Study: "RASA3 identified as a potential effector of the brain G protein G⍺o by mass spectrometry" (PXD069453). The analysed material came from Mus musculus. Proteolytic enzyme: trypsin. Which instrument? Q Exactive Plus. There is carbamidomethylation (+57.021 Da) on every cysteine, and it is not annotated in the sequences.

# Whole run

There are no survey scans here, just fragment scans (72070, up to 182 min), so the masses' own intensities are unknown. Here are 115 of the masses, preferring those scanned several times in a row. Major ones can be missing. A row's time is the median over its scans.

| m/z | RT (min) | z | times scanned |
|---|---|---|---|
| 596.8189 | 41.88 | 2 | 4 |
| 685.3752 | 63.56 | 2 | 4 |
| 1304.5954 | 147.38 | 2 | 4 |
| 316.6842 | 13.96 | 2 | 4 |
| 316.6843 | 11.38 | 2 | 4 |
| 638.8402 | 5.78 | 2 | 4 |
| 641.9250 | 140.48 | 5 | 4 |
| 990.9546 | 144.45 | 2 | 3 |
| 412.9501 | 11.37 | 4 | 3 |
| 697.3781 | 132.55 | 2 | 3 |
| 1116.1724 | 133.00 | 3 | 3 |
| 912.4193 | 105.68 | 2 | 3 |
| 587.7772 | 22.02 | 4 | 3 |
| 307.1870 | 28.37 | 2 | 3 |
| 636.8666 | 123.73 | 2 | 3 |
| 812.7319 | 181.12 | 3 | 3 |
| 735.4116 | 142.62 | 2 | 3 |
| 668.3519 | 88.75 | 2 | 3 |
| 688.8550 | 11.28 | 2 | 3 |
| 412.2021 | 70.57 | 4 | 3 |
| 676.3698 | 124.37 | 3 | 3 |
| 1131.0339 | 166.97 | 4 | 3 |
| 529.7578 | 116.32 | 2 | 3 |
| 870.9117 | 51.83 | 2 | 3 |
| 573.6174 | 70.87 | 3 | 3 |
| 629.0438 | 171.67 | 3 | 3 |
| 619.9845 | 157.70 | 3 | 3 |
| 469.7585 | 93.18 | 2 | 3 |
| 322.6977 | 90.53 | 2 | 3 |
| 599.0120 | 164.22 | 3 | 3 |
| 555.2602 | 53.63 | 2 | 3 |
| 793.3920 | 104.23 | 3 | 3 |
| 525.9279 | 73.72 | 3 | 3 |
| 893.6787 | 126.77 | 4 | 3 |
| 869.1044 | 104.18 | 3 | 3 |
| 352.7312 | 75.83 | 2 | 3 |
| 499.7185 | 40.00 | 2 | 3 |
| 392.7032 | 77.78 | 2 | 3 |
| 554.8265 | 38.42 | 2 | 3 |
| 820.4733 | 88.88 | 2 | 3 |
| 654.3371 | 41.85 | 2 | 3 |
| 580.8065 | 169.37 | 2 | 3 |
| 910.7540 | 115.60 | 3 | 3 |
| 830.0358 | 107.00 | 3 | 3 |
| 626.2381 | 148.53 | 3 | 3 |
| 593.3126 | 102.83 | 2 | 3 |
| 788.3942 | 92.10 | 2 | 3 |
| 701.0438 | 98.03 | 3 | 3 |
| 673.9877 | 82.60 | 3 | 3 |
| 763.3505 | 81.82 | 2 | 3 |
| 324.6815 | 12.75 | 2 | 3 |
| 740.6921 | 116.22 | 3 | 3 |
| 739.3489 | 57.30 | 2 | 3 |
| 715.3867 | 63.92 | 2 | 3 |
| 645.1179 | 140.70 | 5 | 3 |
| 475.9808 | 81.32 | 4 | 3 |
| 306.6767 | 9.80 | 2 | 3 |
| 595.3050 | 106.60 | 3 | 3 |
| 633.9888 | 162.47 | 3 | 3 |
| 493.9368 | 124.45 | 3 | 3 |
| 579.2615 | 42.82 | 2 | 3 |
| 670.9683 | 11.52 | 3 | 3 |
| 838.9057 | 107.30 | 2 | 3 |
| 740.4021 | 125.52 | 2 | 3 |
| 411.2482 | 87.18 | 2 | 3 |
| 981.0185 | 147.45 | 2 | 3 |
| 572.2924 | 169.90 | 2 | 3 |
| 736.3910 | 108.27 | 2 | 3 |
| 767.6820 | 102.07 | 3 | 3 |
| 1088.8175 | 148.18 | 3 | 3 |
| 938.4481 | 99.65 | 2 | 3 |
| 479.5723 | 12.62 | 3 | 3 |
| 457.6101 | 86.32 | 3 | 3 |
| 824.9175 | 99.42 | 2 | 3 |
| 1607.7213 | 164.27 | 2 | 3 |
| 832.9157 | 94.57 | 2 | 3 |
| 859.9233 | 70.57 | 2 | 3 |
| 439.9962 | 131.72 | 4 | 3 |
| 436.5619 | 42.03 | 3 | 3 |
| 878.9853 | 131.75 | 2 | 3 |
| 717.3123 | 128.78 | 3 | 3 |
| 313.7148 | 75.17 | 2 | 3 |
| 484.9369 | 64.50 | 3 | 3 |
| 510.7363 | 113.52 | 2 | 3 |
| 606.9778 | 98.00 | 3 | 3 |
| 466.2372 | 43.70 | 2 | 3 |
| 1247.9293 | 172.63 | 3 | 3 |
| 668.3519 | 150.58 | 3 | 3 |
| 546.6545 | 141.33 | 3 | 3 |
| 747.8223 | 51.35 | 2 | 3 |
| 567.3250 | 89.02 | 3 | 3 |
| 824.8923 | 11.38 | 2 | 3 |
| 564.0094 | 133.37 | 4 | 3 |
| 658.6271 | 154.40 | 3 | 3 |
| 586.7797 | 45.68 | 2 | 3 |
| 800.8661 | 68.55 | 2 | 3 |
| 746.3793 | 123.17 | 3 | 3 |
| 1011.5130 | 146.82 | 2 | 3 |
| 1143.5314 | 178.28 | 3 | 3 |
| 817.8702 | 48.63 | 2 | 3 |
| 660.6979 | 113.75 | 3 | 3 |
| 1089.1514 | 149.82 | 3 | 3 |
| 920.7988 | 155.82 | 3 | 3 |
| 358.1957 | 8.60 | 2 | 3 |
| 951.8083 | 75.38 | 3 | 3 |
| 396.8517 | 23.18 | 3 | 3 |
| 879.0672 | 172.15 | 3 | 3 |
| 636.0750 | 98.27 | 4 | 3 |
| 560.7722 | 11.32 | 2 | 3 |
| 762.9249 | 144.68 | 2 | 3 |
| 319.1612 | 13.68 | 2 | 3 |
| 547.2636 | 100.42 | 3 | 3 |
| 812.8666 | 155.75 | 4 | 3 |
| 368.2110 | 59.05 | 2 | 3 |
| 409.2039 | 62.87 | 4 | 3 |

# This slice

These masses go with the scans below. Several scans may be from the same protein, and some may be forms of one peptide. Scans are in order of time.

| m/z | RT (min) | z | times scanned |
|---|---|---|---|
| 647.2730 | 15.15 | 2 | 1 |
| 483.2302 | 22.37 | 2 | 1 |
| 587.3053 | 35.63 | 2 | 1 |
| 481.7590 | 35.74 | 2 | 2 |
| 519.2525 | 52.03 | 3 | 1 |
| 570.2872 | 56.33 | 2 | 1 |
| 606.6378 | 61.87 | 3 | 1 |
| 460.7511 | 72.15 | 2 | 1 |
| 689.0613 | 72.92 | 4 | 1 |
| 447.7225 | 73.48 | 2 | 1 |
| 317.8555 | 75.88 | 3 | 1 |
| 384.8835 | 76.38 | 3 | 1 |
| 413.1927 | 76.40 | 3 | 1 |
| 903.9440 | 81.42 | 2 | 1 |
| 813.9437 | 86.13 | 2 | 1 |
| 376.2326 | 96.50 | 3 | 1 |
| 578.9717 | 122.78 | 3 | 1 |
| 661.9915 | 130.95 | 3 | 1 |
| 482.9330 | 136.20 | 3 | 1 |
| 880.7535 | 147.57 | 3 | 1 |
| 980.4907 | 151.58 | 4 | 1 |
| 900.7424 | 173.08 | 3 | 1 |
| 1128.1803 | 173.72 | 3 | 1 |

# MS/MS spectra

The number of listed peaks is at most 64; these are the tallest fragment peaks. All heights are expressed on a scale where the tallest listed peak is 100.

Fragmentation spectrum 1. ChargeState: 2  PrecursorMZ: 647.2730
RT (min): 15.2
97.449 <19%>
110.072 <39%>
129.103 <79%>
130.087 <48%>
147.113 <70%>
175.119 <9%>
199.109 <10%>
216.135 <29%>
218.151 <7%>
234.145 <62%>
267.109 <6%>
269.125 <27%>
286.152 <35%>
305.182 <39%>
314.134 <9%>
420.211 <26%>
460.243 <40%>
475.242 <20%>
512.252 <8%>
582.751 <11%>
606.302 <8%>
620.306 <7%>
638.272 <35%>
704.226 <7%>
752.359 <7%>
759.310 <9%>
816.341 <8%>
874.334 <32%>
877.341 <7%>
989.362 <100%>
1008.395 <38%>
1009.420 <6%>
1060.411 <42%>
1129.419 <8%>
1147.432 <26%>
Annotation: 147.113 (y1), 234.145 (y2), 305.182 (y3), 420.211 (y4), 1008.395 (y9), 582.751 (y10++), 286.152 (b2), 512.252 (b4), 759.310 (b6), 874.334 (b7), 989.362 (b8), 1060.411 (b9), 1147.432 (b10), 129.103 (y1-H2O), 130.087 (y1-NH3), 216.135 (y2-H2O), 269.125 (b2-NH3), 1129.419 (b10-H2O), 638.272 (p-H2O++), 314.134 (int. PES)
Match: ERPESCDDASK
Match confidence: 99%

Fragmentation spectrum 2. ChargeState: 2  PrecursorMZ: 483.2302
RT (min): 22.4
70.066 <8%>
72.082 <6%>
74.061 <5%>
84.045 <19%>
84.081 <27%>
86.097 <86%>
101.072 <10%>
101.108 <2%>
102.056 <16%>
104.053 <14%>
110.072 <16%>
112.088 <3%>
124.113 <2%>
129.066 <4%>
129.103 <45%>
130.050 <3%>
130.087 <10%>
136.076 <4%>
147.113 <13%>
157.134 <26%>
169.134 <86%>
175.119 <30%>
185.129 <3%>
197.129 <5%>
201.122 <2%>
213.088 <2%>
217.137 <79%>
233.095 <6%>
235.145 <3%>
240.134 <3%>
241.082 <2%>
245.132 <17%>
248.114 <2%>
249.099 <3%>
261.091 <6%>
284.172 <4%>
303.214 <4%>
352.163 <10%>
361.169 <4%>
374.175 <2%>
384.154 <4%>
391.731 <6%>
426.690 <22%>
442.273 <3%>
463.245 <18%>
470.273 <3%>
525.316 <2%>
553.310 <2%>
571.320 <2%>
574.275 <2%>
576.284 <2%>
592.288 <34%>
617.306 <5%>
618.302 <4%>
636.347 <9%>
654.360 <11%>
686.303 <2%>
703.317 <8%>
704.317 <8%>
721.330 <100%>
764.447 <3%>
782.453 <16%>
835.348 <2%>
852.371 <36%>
Annotation: 175.119 (y1), 303.214 (y2), 463.245 (y3), 592.288 (y4), 721.330 (y5), 361.169 (y5++), 852.371 (y6), 426.690 (y6++), 245.132 (b2), 374.175 (b3), 574.275 (y4-H2O), 703.317 (y5-H2O), 352.163 (y5-H2O++), 835.348 (y6-NH3), 217.137 (a2), 233.095 (int. ME-CO), 261.091 (int. ME), 84.045 (imm. E-H2O), 84.081 (imm. K-NH3), 86.097 (imm. L/I), 101.108 (imm. K), 102.056 (imm. E), 104.053 (imm. M), 112.088 (imm. R-NH3)
Match: LMEECKR
Match confidence: 99%

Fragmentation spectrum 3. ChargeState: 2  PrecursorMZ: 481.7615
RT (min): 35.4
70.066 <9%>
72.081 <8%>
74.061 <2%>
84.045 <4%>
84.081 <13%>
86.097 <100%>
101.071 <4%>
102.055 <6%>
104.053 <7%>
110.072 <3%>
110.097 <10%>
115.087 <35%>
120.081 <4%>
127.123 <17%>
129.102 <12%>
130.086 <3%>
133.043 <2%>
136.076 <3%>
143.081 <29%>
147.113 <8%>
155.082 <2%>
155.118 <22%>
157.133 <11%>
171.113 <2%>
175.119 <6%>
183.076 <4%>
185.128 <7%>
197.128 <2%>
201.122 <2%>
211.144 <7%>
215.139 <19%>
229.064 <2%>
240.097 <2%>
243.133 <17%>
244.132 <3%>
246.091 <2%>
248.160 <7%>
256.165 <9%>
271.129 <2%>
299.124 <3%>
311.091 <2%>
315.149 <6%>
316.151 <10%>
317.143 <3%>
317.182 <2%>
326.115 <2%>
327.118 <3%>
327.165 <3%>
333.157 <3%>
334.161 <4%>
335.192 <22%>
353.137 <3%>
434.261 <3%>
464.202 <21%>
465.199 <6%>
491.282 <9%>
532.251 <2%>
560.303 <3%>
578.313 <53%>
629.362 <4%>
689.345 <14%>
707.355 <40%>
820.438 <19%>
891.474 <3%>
Annotation: 147.113 (y1), 248.160 (y2), 335.192 (y3), 434.261 (y4), 491.282 (y5), 578.313 (y6), 707.355 (y7), 820.438 (y8), 891.474 (y9), 143.081 (b2), 256.165 (b3), 129.102 (y1-H2O), 130.086 (y1-NH3), 317.182 (y3-H2O), 560.303 (y6-H2O), 689.345 (y7-H2O), 115.087 (a2), 157.133 (int. AL-CO), 185.128 (int. AL), 215.139 (int. LE-CO), 243.133 (int. LE), 72.081 (imm. V), 74.061 (imm. T), 84.045 (imm. E-H2O), 84.081 (imm. K-NH3), 86.097 (imm. L/I), 102.055 (imm. E)
Match: AALESGVSTK
Match confidence: 99%

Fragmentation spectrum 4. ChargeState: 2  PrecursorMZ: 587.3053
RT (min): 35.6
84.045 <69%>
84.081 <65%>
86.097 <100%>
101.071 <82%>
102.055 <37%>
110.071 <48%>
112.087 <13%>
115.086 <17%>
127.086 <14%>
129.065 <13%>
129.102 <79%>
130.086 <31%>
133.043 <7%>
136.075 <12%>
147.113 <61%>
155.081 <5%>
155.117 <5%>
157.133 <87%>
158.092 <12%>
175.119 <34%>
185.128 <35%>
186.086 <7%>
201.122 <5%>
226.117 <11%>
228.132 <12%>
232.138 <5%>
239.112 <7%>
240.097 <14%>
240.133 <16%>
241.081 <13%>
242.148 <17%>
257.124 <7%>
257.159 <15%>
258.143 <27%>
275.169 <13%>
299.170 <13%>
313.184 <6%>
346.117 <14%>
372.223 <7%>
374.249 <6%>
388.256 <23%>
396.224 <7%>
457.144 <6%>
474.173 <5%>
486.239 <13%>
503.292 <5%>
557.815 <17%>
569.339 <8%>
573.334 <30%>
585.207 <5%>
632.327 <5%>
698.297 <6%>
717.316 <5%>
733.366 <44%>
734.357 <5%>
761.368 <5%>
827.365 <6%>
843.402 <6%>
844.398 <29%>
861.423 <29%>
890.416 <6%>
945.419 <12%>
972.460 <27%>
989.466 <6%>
Annotation: 147.113 (y1), 275.169 (y2), 388.256 (y3), 573.334 (y5), 733.366 (y6), 861.423 (y7), 185.128 (b2), 313.184 (b3), 129.102 (y1-H2O), 130.086 (y1-NH3), 257.159 (y2-H2O), 258.143 (y2-NH3), 844.398 (y7-NH3), 972.460 (y8-NH3), 157.133 (a2), 158.092 (int. GQ-CO), 186.086 (int. GQ), 242.148 (int. LQ), 257.124 (int. QQ), 299.170 (int. GQL), 346.117 (int. QCG), 474.173 (int. QQCG), 84.045 (imm. Q-NH3), 84.081 (imm. K-NH3), 86.097 (imm. L/I), 101.071 (imm. Q), 133.043 (imm. C(cam))
Match: ALQQCGQLQK
Match confidence: 99%

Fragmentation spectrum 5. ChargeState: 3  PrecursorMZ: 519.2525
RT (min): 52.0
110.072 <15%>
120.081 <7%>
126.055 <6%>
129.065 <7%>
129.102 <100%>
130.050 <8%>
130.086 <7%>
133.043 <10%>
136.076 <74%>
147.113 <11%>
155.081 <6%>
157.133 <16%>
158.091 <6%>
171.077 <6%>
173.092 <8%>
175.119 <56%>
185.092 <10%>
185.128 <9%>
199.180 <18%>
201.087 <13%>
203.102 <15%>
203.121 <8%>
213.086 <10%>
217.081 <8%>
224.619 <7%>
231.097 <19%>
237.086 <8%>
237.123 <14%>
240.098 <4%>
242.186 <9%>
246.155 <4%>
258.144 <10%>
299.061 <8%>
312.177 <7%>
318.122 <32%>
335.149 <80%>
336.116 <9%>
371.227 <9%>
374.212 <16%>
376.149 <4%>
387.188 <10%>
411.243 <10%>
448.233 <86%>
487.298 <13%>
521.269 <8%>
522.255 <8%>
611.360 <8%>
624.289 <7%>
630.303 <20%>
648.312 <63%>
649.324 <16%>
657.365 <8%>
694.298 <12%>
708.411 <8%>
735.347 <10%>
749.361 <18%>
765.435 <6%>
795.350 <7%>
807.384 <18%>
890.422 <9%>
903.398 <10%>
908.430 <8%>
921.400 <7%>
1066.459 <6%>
Annotation: 175.119 (y1), 335.149 (y2), 448.233 (y3), 224.619 (y3++), 648.312 (y5), 749.361 (y6), 921.400 (y8), 242.186 (b2), 371.227 (b3), 807.384 (b7), 908.430 (b8), 158.091 (y1-NH3), 318.122 (y2-NH3), 630.303 (y5-H2O), 903.398 (y8-H2O), 1066.459 (y9-H2O), 890.422 (b8-H2O), 157.133 (int. AI-CO), 173.092 (int. EA-CO), 185.128 (int. AI), 201.087 (int. EA), 203.102 (int. ET-CO), 213.086 (int. ET-H2O), 217.081 (int. DT), 231.097 (int. ET), 258.144 (int. KE), 336.116 (int. YGD), 522.255 (int. KETY), 133.043 (imm. C(cam)), 136.076 (imm. Y)
Match: IKETYGDTEAICR
Match confidence: 95%

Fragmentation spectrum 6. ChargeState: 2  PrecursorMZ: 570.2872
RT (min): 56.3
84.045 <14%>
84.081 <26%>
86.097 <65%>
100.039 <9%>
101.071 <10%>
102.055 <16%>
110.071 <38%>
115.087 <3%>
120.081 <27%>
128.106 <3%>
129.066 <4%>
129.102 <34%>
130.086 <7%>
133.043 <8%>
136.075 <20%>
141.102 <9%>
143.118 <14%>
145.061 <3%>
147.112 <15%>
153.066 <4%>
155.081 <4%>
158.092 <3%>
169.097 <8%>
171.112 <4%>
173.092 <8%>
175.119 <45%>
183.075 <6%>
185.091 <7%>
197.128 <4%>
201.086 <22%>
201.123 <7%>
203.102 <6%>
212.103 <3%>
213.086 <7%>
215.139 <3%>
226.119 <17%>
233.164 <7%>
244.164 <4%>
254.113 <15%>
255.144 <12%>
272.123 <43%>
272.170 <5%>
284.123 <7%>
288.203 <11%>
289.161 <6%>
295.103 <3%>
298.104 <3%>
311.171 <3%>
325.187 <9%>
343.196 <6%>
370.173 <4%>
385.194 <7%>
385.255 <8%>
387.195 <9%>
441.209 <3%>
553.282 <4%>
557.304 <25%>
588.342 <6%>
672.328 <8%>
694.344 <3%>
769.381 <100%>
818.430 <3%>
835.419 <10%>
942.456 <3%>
Annotation: 175.119 (y1), 387.195 (y3), 557.304 (y5), 672.328 (y6), 769.381 (y7), 385.194 (y7++), 201.086 (b2), 272.123 (b3), 158.092 (y1-NH3), 370.173 (y3-NH3), 183.075 (b2-H2O), 254.113 (b3-H2O), 102.055 (a1), 173.092 (a2), 284.123 (int. PDA), 84.045 (imm. E-H2O)
Match: EAAVPDAVPDR
Match confidence: 99%

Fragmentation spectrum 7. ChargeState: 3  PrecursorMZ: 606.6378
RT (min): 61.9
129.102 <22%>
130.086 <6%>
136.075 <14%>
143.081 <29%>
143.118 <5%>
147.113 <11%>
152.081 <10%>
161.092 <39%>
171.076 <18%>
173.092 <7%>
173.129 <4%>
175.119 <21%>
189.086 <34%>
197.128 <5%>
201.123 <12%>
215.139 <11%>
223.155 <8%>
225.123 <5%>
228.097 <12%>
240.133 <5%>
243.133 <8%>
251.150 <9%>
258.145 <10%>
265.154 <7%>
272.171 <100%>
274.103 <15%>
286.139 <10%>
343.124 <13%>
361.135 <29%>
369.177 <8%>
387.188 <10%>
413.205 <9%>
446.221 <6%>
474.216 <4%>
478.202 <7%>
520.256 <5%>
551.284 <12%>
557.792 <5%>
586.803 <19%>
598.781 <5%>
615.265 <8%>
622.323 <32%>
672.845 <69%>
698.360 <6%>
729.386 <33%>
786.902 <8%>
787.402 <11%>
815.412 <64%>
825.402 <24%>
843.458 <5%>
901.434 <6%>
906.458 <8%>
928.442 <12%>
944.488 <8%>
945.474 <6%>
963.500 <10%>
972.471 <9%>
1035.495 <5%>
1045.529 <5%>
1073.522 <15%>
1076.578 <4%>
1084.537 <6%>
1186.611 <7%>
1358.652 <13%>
Annotation: 175.119 (y1), 272.171 (y2), 945.474 (y8), 551.284 (y10++), 586.803 (y11++), 622.323 (y12++), 672.845 (y13++), 729.386 (y14++), 786.902 (y15++), 815.412 (y16++), 189.086 (b2), 361.135 (b4), 474.216 (b5), 698.360 (y6-NH3), 928.442 (y8-NH3), 1084.537 (y10-NH3), 171.076 (b2-H2O), 228.097 (b3-H2O), 343.124 (b4-H2O), 161.092 (a2), 446.221 (a5), 143.081 (int. AA), 173.092 (int. TA), 173.129 (int. VT-CO), 197.128 (int. IT-H2O), 201.123 (int. VT), 215.139 (int. IT), 240.133 (int. GVT-H2O), 258.145 (int. GVT), 274.103 (int. TGD), 286.139 (int. GDI), 387.188 (int. TGDI), 787.402 (y15++ M+1)
Match: STGDITAAGVTEASREPR
Match confidence: 99%

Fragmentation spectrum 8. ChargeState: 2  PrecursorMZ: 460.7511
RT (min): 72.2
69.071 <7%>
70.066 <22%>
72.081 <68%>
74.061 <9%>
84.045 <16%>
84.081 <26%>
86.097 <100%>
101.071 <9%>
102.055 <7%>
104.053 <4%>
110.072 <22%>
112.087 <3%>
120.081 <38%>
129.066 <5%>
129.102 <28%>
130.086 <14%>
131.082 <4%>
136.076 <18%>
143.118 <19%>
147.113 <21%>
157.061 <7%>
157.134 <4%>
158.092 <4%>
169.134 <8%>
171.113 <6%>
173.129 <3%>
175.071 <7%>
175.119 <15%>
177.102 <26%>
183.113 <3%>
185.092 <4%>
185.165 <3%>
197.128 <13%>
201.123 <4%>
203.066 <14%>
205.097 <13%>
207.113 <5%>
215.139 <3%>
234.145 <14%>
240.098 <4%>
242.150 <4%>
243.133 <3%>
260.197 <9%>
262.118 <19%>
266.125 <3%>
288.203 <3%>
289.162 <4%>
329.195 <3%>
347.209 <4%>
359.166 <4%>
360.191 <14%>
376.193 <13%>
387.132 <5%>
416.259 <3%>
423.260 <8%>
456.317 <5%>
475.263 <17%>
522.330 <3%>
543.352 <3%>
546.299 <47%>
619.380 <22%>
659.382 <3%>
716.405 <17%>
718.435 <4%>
Annotation: 175.119 (y1), 289.162 (y3), 376.193 (y4), 475.263 (y5), 546.299 (y6), 659.382 (y7), 716.405 (y8), 205.097 (b2), 262.118 (b3), 158.092 (y1-NH3), 359.166 (y4-NH3), 177.102 (a2), 143.118 (int. GI-CO), 171.113 (int. GI), 242.150 (int. GIA), 72.081 (imm. V), 86.097 (imm. L/I), 112.087 (imm. R-NH3), 120.081 (imm. F)
Match: GFGIAVSGGR
Match confidence: 99%

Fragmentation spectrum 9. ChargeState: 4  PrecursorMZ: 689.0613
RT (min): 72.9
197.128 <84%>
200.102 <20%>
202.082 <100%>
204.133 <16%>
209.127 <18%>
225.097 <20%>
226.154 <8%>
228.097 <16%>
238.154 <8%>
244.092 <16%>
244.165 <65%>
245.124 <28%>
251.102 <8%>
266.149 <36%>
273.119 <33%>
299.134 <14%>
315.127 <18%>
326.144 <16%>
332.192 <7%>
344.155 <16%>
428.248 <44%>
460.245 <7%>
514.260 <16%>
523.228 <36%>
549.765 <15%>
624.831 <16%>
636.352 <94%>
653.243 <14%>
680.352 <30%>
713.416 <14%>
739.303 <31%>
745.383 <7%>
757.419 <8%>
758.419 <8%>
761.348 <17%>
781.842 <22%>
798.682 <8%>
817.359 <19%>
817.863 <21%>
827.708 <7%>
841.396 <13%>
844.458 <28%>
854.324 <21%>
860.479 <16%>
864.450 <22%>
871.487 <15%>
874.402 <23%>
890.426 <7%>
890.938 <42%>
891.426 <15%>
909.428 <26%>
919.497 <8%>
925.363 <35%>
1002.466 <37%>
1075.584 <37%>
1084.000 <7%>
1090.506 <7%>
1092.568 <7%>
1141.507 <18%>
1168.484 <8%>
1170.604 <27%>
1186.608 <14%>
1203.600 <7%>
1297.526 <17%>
Annotation: 523.228 (y4), 739.303 (y6), 854.324 (y7), 925.363 (y8), 1168.484 (y10), 1297.526 (y11), 781.842 (y13++), 817.359 (y14++), 909.428 (y16++), 1002.466 (y17++), 1084.000 (y18++), 1141.507 (y19++), 761.348 (y19+++), 827.708 (y21+++), 202.082 (b3), 273.119 (b4), 344.155 (b5), 326.144 (b5-H2O), 245.124 (a4), 200.102 (int. GAA), 315.127 (int. AQD), 817.863 (y14++ M+1)
Match: SGGAAQDYWALAHKEDKADTDTSCR
Match confidence: 99%

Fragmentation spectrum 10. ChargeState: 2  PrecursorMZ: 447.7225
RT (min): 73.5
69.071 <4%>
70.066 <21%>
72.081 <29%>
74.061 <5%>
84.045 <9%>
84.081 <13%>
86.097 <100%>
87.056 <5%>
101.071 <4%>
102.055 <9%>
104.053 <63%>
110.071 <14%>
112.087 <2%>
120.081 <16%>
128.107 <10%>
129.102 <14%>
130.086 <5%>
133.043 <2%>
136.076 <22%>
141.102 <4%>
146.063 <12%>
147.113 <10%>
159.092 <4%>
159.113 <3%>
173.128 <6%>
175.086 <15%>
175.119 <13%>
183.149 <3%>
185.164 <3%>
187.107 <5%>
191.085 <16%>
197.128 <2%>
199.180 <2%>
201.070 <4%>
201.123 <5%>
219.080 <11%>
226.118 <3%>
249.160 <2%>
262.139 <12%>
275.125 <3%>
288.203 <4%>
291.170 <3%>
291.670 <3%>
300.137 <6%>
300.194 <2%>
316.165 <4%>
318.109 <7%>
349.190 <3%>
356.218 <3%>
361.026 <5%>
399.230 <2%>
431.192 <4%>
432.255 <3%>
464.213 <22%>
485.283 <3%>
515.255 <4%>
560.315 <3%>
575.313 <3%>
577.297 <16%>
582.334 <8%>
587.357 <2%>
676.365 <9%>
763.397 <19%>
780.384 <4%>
Annotation: 147.113 (y1), 262.139 (y2), 464.213 (y3), 577.297 (y4), 676.365 (y5), 763.397 (y6), 219.080 (b2), 129.102 (y1-H2O), 130.086 (y1-NH3), 201.070 (b2-H2O), 300.137 (b3-H2O), 191.085 (a2), 159.113 (int. SV-CO), 187.107 (int. SV), 300.194 (int. SVI), 316.165 (int. IW(ox)), 318.109 (int. W(ox)D), 431.192 (int. IW(ox)D), 72.081 (imm. V), 84.081 (imm. K-NH3), 86.097 (imm. L/I), 104.053 (imm. M), 159.092 (imm. W)
Match: MSVIW(ox)DK
Match confidence: 90%

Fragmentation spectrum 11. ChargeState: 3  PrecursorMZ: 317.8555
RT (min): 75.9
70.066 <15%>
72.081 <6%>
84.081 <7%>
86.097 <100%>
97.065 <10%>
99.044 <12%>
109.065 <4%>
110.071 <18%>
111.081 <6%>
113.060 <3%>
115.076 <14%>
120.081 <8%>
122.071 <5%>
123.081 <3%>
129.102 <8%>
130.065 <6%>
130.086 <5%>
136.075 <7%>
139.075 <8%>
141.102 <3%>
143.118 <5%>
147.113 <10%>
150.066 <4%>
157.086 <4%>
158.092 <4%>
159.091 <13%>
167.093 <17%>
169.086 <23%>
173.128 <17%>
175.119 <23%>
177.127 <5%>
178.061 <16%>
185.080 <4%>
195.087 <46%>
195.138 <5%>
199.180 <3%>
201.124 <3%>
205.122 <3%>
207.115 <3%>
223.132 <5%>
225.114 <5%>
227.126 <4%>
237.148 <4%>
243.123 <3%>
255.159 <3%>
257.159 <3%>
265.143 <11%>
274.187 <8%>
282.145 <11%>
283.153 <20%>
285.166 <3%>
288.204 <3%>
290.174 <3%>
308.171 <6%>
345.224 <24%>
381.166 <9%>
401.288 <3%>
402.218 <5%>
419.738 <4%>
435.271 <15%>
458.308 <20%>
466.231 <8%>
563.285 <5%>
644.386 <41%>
Annotation: 175.119 (y1), 274.187 (y2), 345.224 (y3), 458.308 (y4), 644.386 (y5), 419.738 (y7++), 308.171 (b3), 158.092 (y1-NH3), 257.159 (y2-NH3), 143.118 (a2), 167.093 (int. GH-CO), 195.087 (int. GH), 381.166 (int. GHW), 72.081 (imm. V), 86.097 (imm. L/I), 110.071 (imm. H), 159.091 (imm. W)
Match: LGHWLAVR
Match confidence: 99%

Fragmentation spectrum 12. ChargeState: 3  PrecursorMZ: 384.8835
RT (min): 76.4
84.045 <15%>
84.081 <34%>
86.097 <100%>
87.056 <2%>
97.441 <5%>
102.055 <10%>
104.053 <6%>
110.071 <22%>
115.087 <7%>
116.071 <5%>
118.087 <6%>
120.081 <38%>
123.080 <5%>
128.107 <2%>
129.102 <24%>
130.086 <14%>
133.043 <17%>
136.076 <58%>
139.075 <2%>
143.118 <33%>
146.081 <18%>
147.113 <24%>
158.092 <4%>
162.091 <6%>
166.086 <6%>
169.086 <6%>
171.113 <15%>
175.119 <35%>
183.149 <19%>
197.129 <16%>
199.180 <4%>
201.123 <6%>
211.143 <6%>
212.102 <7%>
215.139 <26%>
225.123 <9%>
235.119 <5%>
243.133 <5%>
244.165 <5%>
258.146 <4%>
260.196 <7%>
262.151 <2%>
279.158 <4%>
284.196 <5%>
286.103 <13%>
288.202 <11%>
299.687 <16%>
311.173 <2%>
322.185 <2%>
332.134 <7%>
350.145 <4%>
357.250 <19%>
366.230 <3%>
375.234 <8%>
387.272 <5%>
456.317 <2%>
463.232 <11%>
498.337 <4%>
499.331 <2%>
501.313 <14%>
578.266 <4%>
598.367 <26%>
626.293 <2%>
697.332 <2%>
Annotation: 147.113 (y1), 260.196 (y2), 357.250 (y3), 456.317 (y4), 235.119 (b2), 350.145 (b3), 463.232 (b4), 626.293 (b5), 697.332 (b6), 129.102 (y1-H2O), 130.086 (y1-NH3), 332.134 (b3-H2O), 84.081 (imm. K-NH3), 86.097 (imm. L/I), 110.071 (imm. H), 136.076 (imm. Y)
Match: HPDIYAVPIK
Match confidence: 99%

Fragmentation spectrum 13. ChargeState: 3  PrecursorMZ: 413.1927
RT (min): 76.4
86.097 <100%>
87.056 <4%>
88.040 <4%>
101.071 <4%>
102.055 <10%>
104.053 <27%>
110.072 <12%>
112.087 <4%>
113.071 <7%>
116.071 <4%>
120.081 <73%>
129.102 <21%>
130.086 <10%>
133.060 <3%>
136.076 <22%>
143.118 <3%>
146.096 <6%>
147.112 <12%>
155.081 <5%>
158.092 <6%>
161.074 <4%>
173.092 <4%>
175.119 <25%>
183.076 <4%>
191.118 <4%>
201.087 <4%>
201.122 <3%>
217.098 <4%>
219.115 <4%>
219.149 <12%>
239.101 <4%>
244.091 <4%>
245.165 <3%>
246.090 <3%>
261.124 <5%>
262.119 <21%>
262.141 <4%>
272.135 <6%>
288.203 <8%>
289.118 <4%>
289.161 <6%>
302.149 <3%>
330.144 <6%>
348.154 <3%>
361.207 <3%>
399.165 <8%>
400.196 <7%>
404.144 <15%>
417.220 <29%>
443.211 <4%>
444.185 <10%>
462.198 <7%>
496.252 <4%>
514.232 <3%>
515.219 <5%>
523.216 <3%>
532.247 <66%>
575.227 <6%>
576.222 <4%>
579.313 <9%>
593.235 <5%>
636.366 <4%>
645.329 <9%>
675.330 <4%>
Annotation: 175.119 (y1), 289.161 (y2), 417.220 (y3), 532.247 (y4), 645.329 (y5), 201.087 (b2), 348.154 (b3), 462.198 (b4), 593.235 (b5), 158.092 (y1-NH3), 272.135 (y2-NH3), 400.196 (y3-NH3), 514.232 (y4-H2O), 515.219 (y4-NH3), 183.076 (b2-H2O), 330.144 (b3-H2O), 444.185 (b4-H2O), 575.227 (b5-H2O), 102.055 (a1), 173.092 (a2), 191.118 (int. AF-CO), 219.115 (int. AF), 244.091 (int. DQ), 246.090 (int. NM), 262.119 (int. FN), 86.097 (imm. L/I), 87.056 (imm. N), 88.040 (imm. D), 101.071 (imm. Q), 104.053 (imm. M), 112.087 (imm. R-NH3), 120.081 (imm. F)
Match: EAFNMIDQNR
Match confidence: 99%

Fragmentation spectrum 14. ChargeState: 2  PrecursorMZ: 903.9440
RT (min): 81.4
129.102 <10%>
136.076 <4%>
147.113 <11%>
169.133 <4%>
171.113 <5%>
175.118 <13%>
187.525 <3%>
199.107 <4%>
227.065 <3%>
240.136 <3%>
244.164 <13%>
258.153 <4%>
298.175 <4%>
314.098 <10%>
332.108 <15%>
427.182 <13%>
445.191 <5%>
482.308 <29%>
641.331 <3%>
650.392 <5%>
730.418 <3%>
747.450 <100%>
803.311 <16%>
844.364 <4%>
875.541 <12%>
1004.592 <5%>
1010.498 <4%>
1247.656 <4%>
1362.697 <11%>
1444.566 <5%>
Annotation: 175.118 (y1), 482.308 (y4), 650.392 (y6), 747.450 (y7), 875.541 (y8), 1004.592 (y9), 1362.697 (y12), 332.108 (b3), 445.191 (b4), 803.311 (b7), 730.418 (y7-NH3), 227.065 (b2-H2O), 314.098 (b3-H2O), 427.182 (b4-H2O)
Match: (ac)-SDSLDNEEKPPAPPLR
Match confidence: 99%

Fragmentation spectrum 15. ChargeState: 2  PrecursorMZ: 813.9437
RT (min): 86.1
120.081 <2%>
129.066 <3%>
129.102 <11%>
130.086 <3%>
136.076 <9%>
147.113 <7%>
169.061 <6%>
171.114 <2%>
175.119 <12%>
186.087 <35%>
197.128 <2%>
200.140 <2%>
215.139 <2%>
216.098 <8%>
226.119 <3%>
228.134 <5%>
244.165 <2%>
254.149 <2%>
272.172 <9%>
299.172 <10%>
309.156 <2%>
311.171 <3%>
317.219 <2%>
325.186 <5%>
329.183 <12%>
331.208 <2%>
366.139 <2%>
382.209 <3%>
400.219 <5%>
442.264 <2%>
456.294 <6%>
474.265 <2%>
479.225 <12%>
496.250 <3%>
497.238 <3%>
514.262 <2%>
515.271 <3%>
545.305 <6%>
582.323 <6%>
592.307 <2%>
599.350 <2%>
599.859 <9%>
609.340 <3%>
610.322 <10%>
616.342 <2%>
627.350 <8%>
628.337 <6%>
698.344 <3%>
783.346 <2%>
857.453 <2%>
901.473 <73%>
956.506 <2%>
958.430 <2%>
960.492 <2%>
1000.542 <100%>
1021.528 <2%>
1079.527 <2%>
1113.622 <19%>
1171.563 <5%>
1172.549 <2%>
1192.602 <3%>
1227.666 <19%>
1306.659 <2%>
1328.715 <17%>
Annotation: 175.119 (y1), 272.172 (y2), 474.265 (y4), 545.305 (y5), 616.342 (y6), 901.473 (y9), 1000.542 (y10), 1113.622 (y11), 1227.666 (y12), 1328.715 (y13), 186.087 (b2), 299.172 (b3), 400.219 (b4), 514.262 (b5), 627.350 (b6), 169.061 (b2-NH3), 382.209 (b4-H2O), 496.250 (b5-H2O), 497.238 (b5-NH3), 609.340 (b6-H2O), 610.322 (b6-NH3), 599.350 (a6), 197.128 (int. LT-H2O), 200.140 (int. NI-CO), 215.139 (int. LT), 216.098 (int. TN), 228.134 (int. NI), 311.171 (int. LTN-H2O), 329.183 (int. LTN), 442.264 (int. LTNI)
Match: GQLTNIVSPTAATTPR
Match confidence: 99%

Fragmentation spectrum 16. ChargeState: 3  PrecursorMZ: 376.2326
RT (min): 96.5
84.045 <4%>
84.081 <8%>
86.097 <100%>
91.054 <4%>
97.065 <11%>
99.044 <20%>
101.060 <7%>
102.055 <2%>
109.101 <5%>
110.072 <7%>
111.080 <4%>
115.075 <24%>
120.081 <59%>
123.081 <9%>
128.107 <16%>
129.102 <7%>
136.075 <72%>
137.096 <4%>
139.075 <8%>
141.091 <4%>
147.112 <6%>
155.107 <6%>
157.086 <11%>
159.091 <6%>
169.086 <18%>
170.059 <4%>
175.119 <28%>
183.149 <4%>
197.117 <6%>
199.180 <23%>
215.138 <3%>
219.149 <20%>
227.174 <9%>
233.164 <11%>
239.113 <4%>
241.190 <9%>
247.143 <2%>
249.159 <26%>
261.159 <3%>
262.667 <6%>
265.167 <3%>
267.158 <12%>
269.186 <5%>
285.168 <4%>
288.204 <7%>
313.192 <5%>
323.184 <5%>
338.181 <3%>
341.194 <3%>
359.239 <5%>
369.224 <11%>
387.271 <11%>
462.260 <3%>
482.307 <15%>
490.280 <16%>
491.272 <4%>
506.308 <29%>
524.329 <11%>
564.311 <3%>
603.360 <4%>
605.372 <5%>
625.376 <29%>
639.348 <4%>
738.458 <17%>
Annotation: no ion series assigned
Match: unassigned

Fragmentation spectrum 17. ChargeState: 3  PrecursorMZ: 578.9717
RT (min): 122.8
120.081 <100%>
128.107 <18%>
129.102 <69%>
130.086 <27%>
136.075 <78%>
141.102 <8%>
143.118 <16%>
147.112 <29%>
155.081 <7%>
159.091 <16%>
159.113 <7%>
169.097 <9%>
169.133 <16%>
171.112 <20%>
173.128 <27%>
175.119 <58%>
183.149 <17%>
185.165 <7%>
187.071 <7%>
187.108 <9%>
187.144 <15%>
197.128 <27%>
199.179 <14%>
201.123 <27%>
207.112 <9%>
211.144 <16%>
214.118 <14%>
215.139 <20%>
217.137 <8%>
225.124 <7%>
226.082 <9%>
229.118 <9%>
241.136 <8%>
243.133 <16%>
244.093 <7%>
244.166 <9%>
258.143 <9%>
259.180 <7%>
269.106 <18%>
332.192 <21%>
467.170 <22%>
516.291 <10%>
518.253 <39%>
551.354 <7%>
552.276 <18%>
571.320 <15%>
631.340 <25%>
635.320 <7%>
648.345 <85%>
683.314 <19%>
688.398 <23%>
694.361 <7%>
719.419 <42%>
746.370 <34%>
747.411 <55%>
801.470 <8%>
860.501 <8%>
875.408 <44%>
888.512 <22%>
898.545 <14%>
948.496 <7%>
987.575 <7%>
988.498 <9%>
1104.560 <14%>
Annotation: 147.112 (y1), 332.192 (y3), 518.253 (y5), 631.340 (y6), 746.370 (y7), 875.408 (y8), 988.498 (y9), 648.345 (b5), 747.411 (b6), 860.501 (b7), 1104.560 (b9), 129.102 (y1-H2O), 130.086 (y1-NH3), 258.143 (y2-NH3), 516.291 (b4-H2O), 719.419 (a6), 226.082 (int. GEG-H2O), 244.093 (int. GEG), 136.075 (imm. Y)
Match: RYTLNVLEDLGEGQK
Match confidence: 99%

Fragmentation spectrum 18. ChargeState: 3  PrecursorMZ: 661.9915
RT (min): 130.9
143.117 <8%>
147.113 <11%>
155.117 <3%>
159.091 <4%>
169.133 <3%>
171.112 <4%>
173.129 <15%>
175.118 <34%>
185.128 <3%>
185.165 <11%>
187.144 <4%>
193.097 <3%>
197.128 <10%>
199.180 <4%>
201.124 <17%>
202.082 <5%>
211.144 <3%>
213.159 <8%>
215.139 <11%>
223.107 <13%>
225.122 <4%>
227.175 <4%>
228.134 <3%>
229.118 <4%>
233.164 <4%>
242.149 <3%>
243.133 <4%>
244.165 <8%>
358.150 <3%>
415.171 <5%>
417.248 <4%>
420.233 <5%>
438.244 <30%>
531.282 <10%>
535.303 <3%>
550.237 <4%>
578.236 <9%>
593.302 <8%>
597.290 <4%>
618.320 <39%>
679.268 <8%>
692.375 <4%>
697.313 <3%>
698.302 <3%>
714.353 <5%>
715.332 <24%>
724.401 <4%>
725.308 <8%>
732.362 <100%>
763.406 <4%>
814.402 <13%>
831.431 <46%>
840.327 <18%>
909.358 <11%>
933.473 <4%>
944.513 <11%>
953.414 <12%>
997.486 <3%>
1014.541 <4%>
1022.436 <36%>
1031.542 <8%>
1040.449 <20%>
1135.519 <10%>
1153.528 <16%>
Annotation: 175.118 (y1), 417.248 (y3), 531.282 (y4), 618.320 (y5), 732.362 (y6), 831.431 (y7), 944.513 (y8), 1031.542 (y9), 415.171 (b4), 578.236 (b5), 725.308 (b6), 840.327 (b7), 953.414 (b8), 1040.449 (b9), 1153.528 (b10), 714.353 (y6-H2O), 715.332 (y6-NH3), 814.402 (y7-NH3), 1022.436 (b9-H2O), 1135.519 (b10-H2O), 193.097 (a2), 550.237 (a5), 173.129 (int. LS-CO), 185.165 (int. LV-CO), 201.124 (int. LS), 202.082 (int. NS), 213.159 (int. LV), 215.139 (int. LE-CO), 225.122 (int. LE-H2O), 228.134 (int. NL), 229.118 (int. DL), 243.133 (int. LE), 358.150 (int. YGH)
Match: GYGHYFDLSLVNSNLER
Match confidence: 99%

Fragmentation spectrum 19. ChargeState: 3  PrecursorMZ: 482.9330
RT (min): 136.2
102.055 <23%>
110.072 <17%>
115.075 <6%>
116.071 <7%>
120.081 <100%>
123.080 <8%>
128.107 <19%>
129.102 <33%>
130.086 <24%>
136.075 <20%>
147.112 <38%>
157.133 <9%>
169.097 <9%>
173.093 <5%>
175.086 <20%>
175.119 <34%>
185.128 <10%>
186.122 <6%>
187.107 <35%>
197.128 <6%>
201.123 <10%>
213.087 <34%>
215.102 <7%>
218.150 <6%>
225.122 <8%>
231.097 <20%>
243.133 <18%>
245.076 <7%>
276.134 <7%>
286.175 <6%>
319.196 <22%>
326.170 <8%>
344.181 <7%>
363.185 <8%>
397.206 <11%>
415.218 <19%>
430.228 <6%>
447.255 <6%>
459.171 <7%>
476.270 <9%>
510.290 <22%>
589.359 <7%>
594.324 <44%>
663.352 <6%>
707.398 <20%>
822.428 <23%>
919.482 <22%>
Annotation: 147.112 (y1), 218.150 (y2), 319.196 (y3), 447.255 (y4), 594.324 (y5), 707.398 (y6), 822.428 (y7), 919.482 (y8), 185.128 (b2), 286.175 (b3), 415.218 (b4), 129.102 (y1-H2O), 130.086 (y1-NH3), 201.123 (y2-NH3), 430.228 (y4-NH3), 397.206 (b4-H2O), 510.290 (b5-H2O), 157.133 (a2), 173.093 (int. AT), 213.087 (int. PD), 225.122 (int. EL-H2O), 231.097 (int. TE), 243.133 (int. EL), 276.134 (int. FQ), 326.170 (int. LPD), 344.181 (int. TEL), 102.055 (imm. E), 120.081 (imm. F)
Match: LATELPDLFQTAK
Match confidence: 99%

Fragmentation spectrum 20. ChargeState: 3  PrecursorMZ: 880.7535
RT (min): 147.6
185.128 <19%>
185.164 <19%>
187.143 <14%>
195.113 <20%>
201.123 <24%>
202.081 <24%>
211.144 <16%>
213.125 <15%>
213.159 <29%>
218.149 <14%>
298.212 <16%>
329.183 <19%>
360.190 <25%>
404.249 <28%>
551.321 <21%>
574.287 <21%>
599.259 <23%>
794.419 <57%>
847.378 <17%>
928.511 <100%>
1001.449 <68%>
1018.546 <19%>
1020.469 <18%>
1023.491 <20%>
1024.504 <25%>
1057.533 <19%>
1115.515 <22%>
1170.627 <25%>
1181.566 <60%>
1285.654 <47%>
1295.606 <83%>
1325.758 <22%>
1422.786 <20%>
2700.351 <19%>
Annotation: 404.249 (y4), 551.321 (y5), 794.419 (y7), 1023.491 (y9), 1181.566 (y11), 1295.606 (y12), 599.259 (b5), 847.378 (b7), 1001.449 (b9-H2O), 329.183 (int. TIN)
Match: TCSHLFTATINVNSANDGWFGSLK
Match confidence: 90%

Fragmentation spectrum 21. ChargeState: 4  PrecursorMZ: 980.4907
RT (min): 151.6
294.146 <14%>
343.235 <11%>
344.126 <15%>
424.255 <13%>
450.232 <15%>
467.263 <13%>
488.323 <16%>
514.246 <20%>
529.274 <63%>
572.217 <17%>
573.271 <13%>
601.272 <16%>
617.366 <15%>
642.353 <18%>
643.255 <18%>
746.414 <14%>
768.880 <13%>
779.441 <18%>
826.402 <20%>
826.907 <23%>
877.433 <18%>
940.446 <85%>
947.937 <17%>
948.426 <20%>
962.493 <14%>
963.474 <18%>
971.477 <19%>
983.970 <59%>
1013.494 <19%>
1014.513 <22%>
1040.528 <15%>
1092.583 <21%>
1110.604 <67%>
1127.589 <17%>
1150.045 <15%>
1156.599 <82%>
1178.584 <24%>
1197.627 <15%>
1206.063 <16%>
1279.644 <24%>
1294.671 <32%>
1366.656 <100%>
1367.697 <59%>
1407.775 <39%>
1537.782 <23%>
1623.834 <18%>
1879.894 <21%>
Annotation: 488.323 (y4), 617.366 (y5), 746.414 (y6), 1178.584 (y10), 1279.644 (y11), 1366.656 (y12), 768.880 (y14++), 826.402 (y15++), 1879.894 (y17), 940.446 (y17++), 983.970 (y18++), 1206.063 (y22++), 779.441 (b8), 1110.604 (b11), 1294.671 (b13), 1407.775 (b14), 1623.834 (b16), 424.255 (b5-H2O), 1092.583 (b11-H2O), 344.126 (int. PMD), 826.907 (y15++ M+1)
Match: SLGLALSHPFSPSLTDTDLSPMDGISTCGSKEEVTLR
Match confidence: 90%

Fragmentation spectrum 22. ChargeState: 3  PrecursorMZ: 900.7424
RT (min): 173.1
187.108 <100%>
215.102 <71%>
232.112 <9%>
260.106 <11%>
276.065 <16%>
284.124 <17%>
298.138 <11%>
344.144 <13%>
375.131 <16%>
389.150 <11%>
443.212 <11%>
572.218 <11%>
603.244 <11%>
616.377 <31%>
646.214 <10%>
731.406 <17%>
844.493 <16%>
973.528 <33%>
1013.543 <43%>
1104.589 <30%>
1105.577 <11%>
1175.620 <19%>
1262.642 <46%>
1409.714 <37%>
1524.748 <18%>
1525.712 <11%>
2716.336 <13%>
Annotation: 616.377 (y5), 731.406 (y6), 844.493 (y7), 973.528 (y8), 1104.589 (y9), 1175.620 (y10), 1262.642 (y11), 1409.714 (y12), 1524.748 (y13), 215.102 (b2), 443.212 (b4), 603.244 (b5), 187.108 (a2), 232.112 (int. CV-CO), 260.106 (int. CV), 276.065 (int. DC), 344.144 (int. VDE), 375.131 (int. DCV), 389.150 (int. LDC)
Match: DVLDCVVDEMDFSAMELDEALRK
Match confidence: 99%

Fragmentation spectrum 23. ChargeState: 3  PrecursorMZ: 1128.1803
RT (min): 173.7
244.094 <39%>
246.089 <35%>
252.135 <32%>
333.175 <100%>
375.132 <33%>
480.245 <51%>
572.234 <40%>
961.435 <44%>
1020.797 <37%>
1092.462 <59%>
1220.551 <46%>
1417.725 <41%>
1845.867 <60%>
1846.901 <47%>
Annotation: 333.175 (y3), 480.245 (y4), 1220.551 (y10), 1845.867 (y16), 961.435 (b9), 1092.462 (b10), 244.094 (int. NE), 246.089 (int. MN), 252.135 (int. PGP), 375.132 (int. MNE)
Match: NPTDAYLDAMMNEAPGPINFTM(ox)FLTMFGEK
Match confidence: 40%
Next best: NPTDAYLDAMMNEAPGPINFTMFLTM(ox)FGEK (confidence 15%); another sequence or form (confidence 45%)

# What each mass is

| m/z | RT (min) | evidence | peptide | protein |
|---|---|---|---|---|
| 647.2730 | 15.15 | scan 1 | ERPESCDDASK | Nav1 |
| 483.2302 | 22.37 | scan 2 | LMEECKR | Vapa |
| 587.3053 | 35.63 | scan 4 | ALQQCGQLQK | Ksr1 |
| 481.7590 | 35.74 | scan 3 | AALESGVSTK | Mpp2 |
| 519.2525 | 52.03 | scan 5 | IKETYGDTEAICR | Atp2b2 |
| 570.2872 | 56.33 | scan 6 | EAAVPDAVPDR | Epb41l2 |
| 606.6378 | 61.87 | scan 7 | STGDITAAGVTEASREPR | Tjp2 |
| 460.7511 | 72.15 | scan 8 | GFGIAVSGGR | Tjp2 |
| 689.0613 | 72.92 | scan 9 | SGGAAQDYWALAHKEDKADTDTSCR | Iqsec1 |
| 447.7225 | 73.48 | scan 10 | MSVIW(ox)DK | Dpysl2 (or a close relative) |
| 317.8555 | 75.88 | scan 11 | LGHWLAVR | Tjp2 |
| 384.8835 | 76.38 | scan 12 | HPDIYAVPIK | Tjp2 |
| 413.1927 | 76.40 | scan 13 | EAFNMIDQNR | Myl12b (or a close relative) |
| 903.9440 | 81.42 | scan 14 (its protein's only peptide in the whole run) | (ac)-SDSLDNEEKPPAPPLR | Pak3 (rests on one peptide) |
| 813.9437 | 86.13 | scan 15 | GQLTNIVSPTAATTPR | Nav1 |
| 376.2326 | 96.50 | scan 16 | unknown | - |
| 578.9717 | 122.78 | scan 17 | RYTLNVLEDLGEGQK | Pls3 |
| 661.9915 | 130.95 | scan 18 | GYGHYFDLSLVNSNLER | Mpp2 |
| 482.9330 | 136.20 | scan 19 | LATELPDLFQTAK | Tjp2 |
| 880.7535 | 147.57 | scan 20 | TCSHLFTATINVNSANDGWFGSLK | Tjp2 |
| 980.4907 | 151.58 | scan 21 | SLGLALSHPFSPSLTDTDLSPMDGISTCGSKEEVTLR | Nav1 |
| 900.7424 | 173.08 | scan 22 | DVLDCVVDEMDFSAMELDEALRK | Iqsec1 |
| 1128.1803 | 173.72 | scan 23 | NPTDAYLDAMMNEAPGPINFTM(ox)FLTMFGEK (only a guess) | Myl12b, if the peptide is right |

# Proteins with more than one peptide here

- Scans 1, 15 and 21: 3 peptides of Neuron navigator 1 (Nav1, Q8CH77). These scans cover residues 506-516, 991-1006 and 1384-1420 of its 1875 residues.
- Scans 3 and 18: 2 peptides of MAGUK p55 subfamily member 2 (Mpp2, Q9WV34). These scans cover residues 482-491 and 511-527 of its 552 residues.
- Scans 7, 8, 11, 12, 19 and 20: 6 peptides of Tight junction protein 2 (Tjp2, Q9Z0U1). These scans cover residues 20-29, 441-458, 622-629, 729-741, 831-854 and 1091-1100 of its 1167 residues.
- Scans 9 and 22: 2 peptides of IQ motif and SEC7 domain-containing protein 1 (Iqsec1, Q8R0S2). These scans cover residues 334-358 and 586-608 of its 961 residues.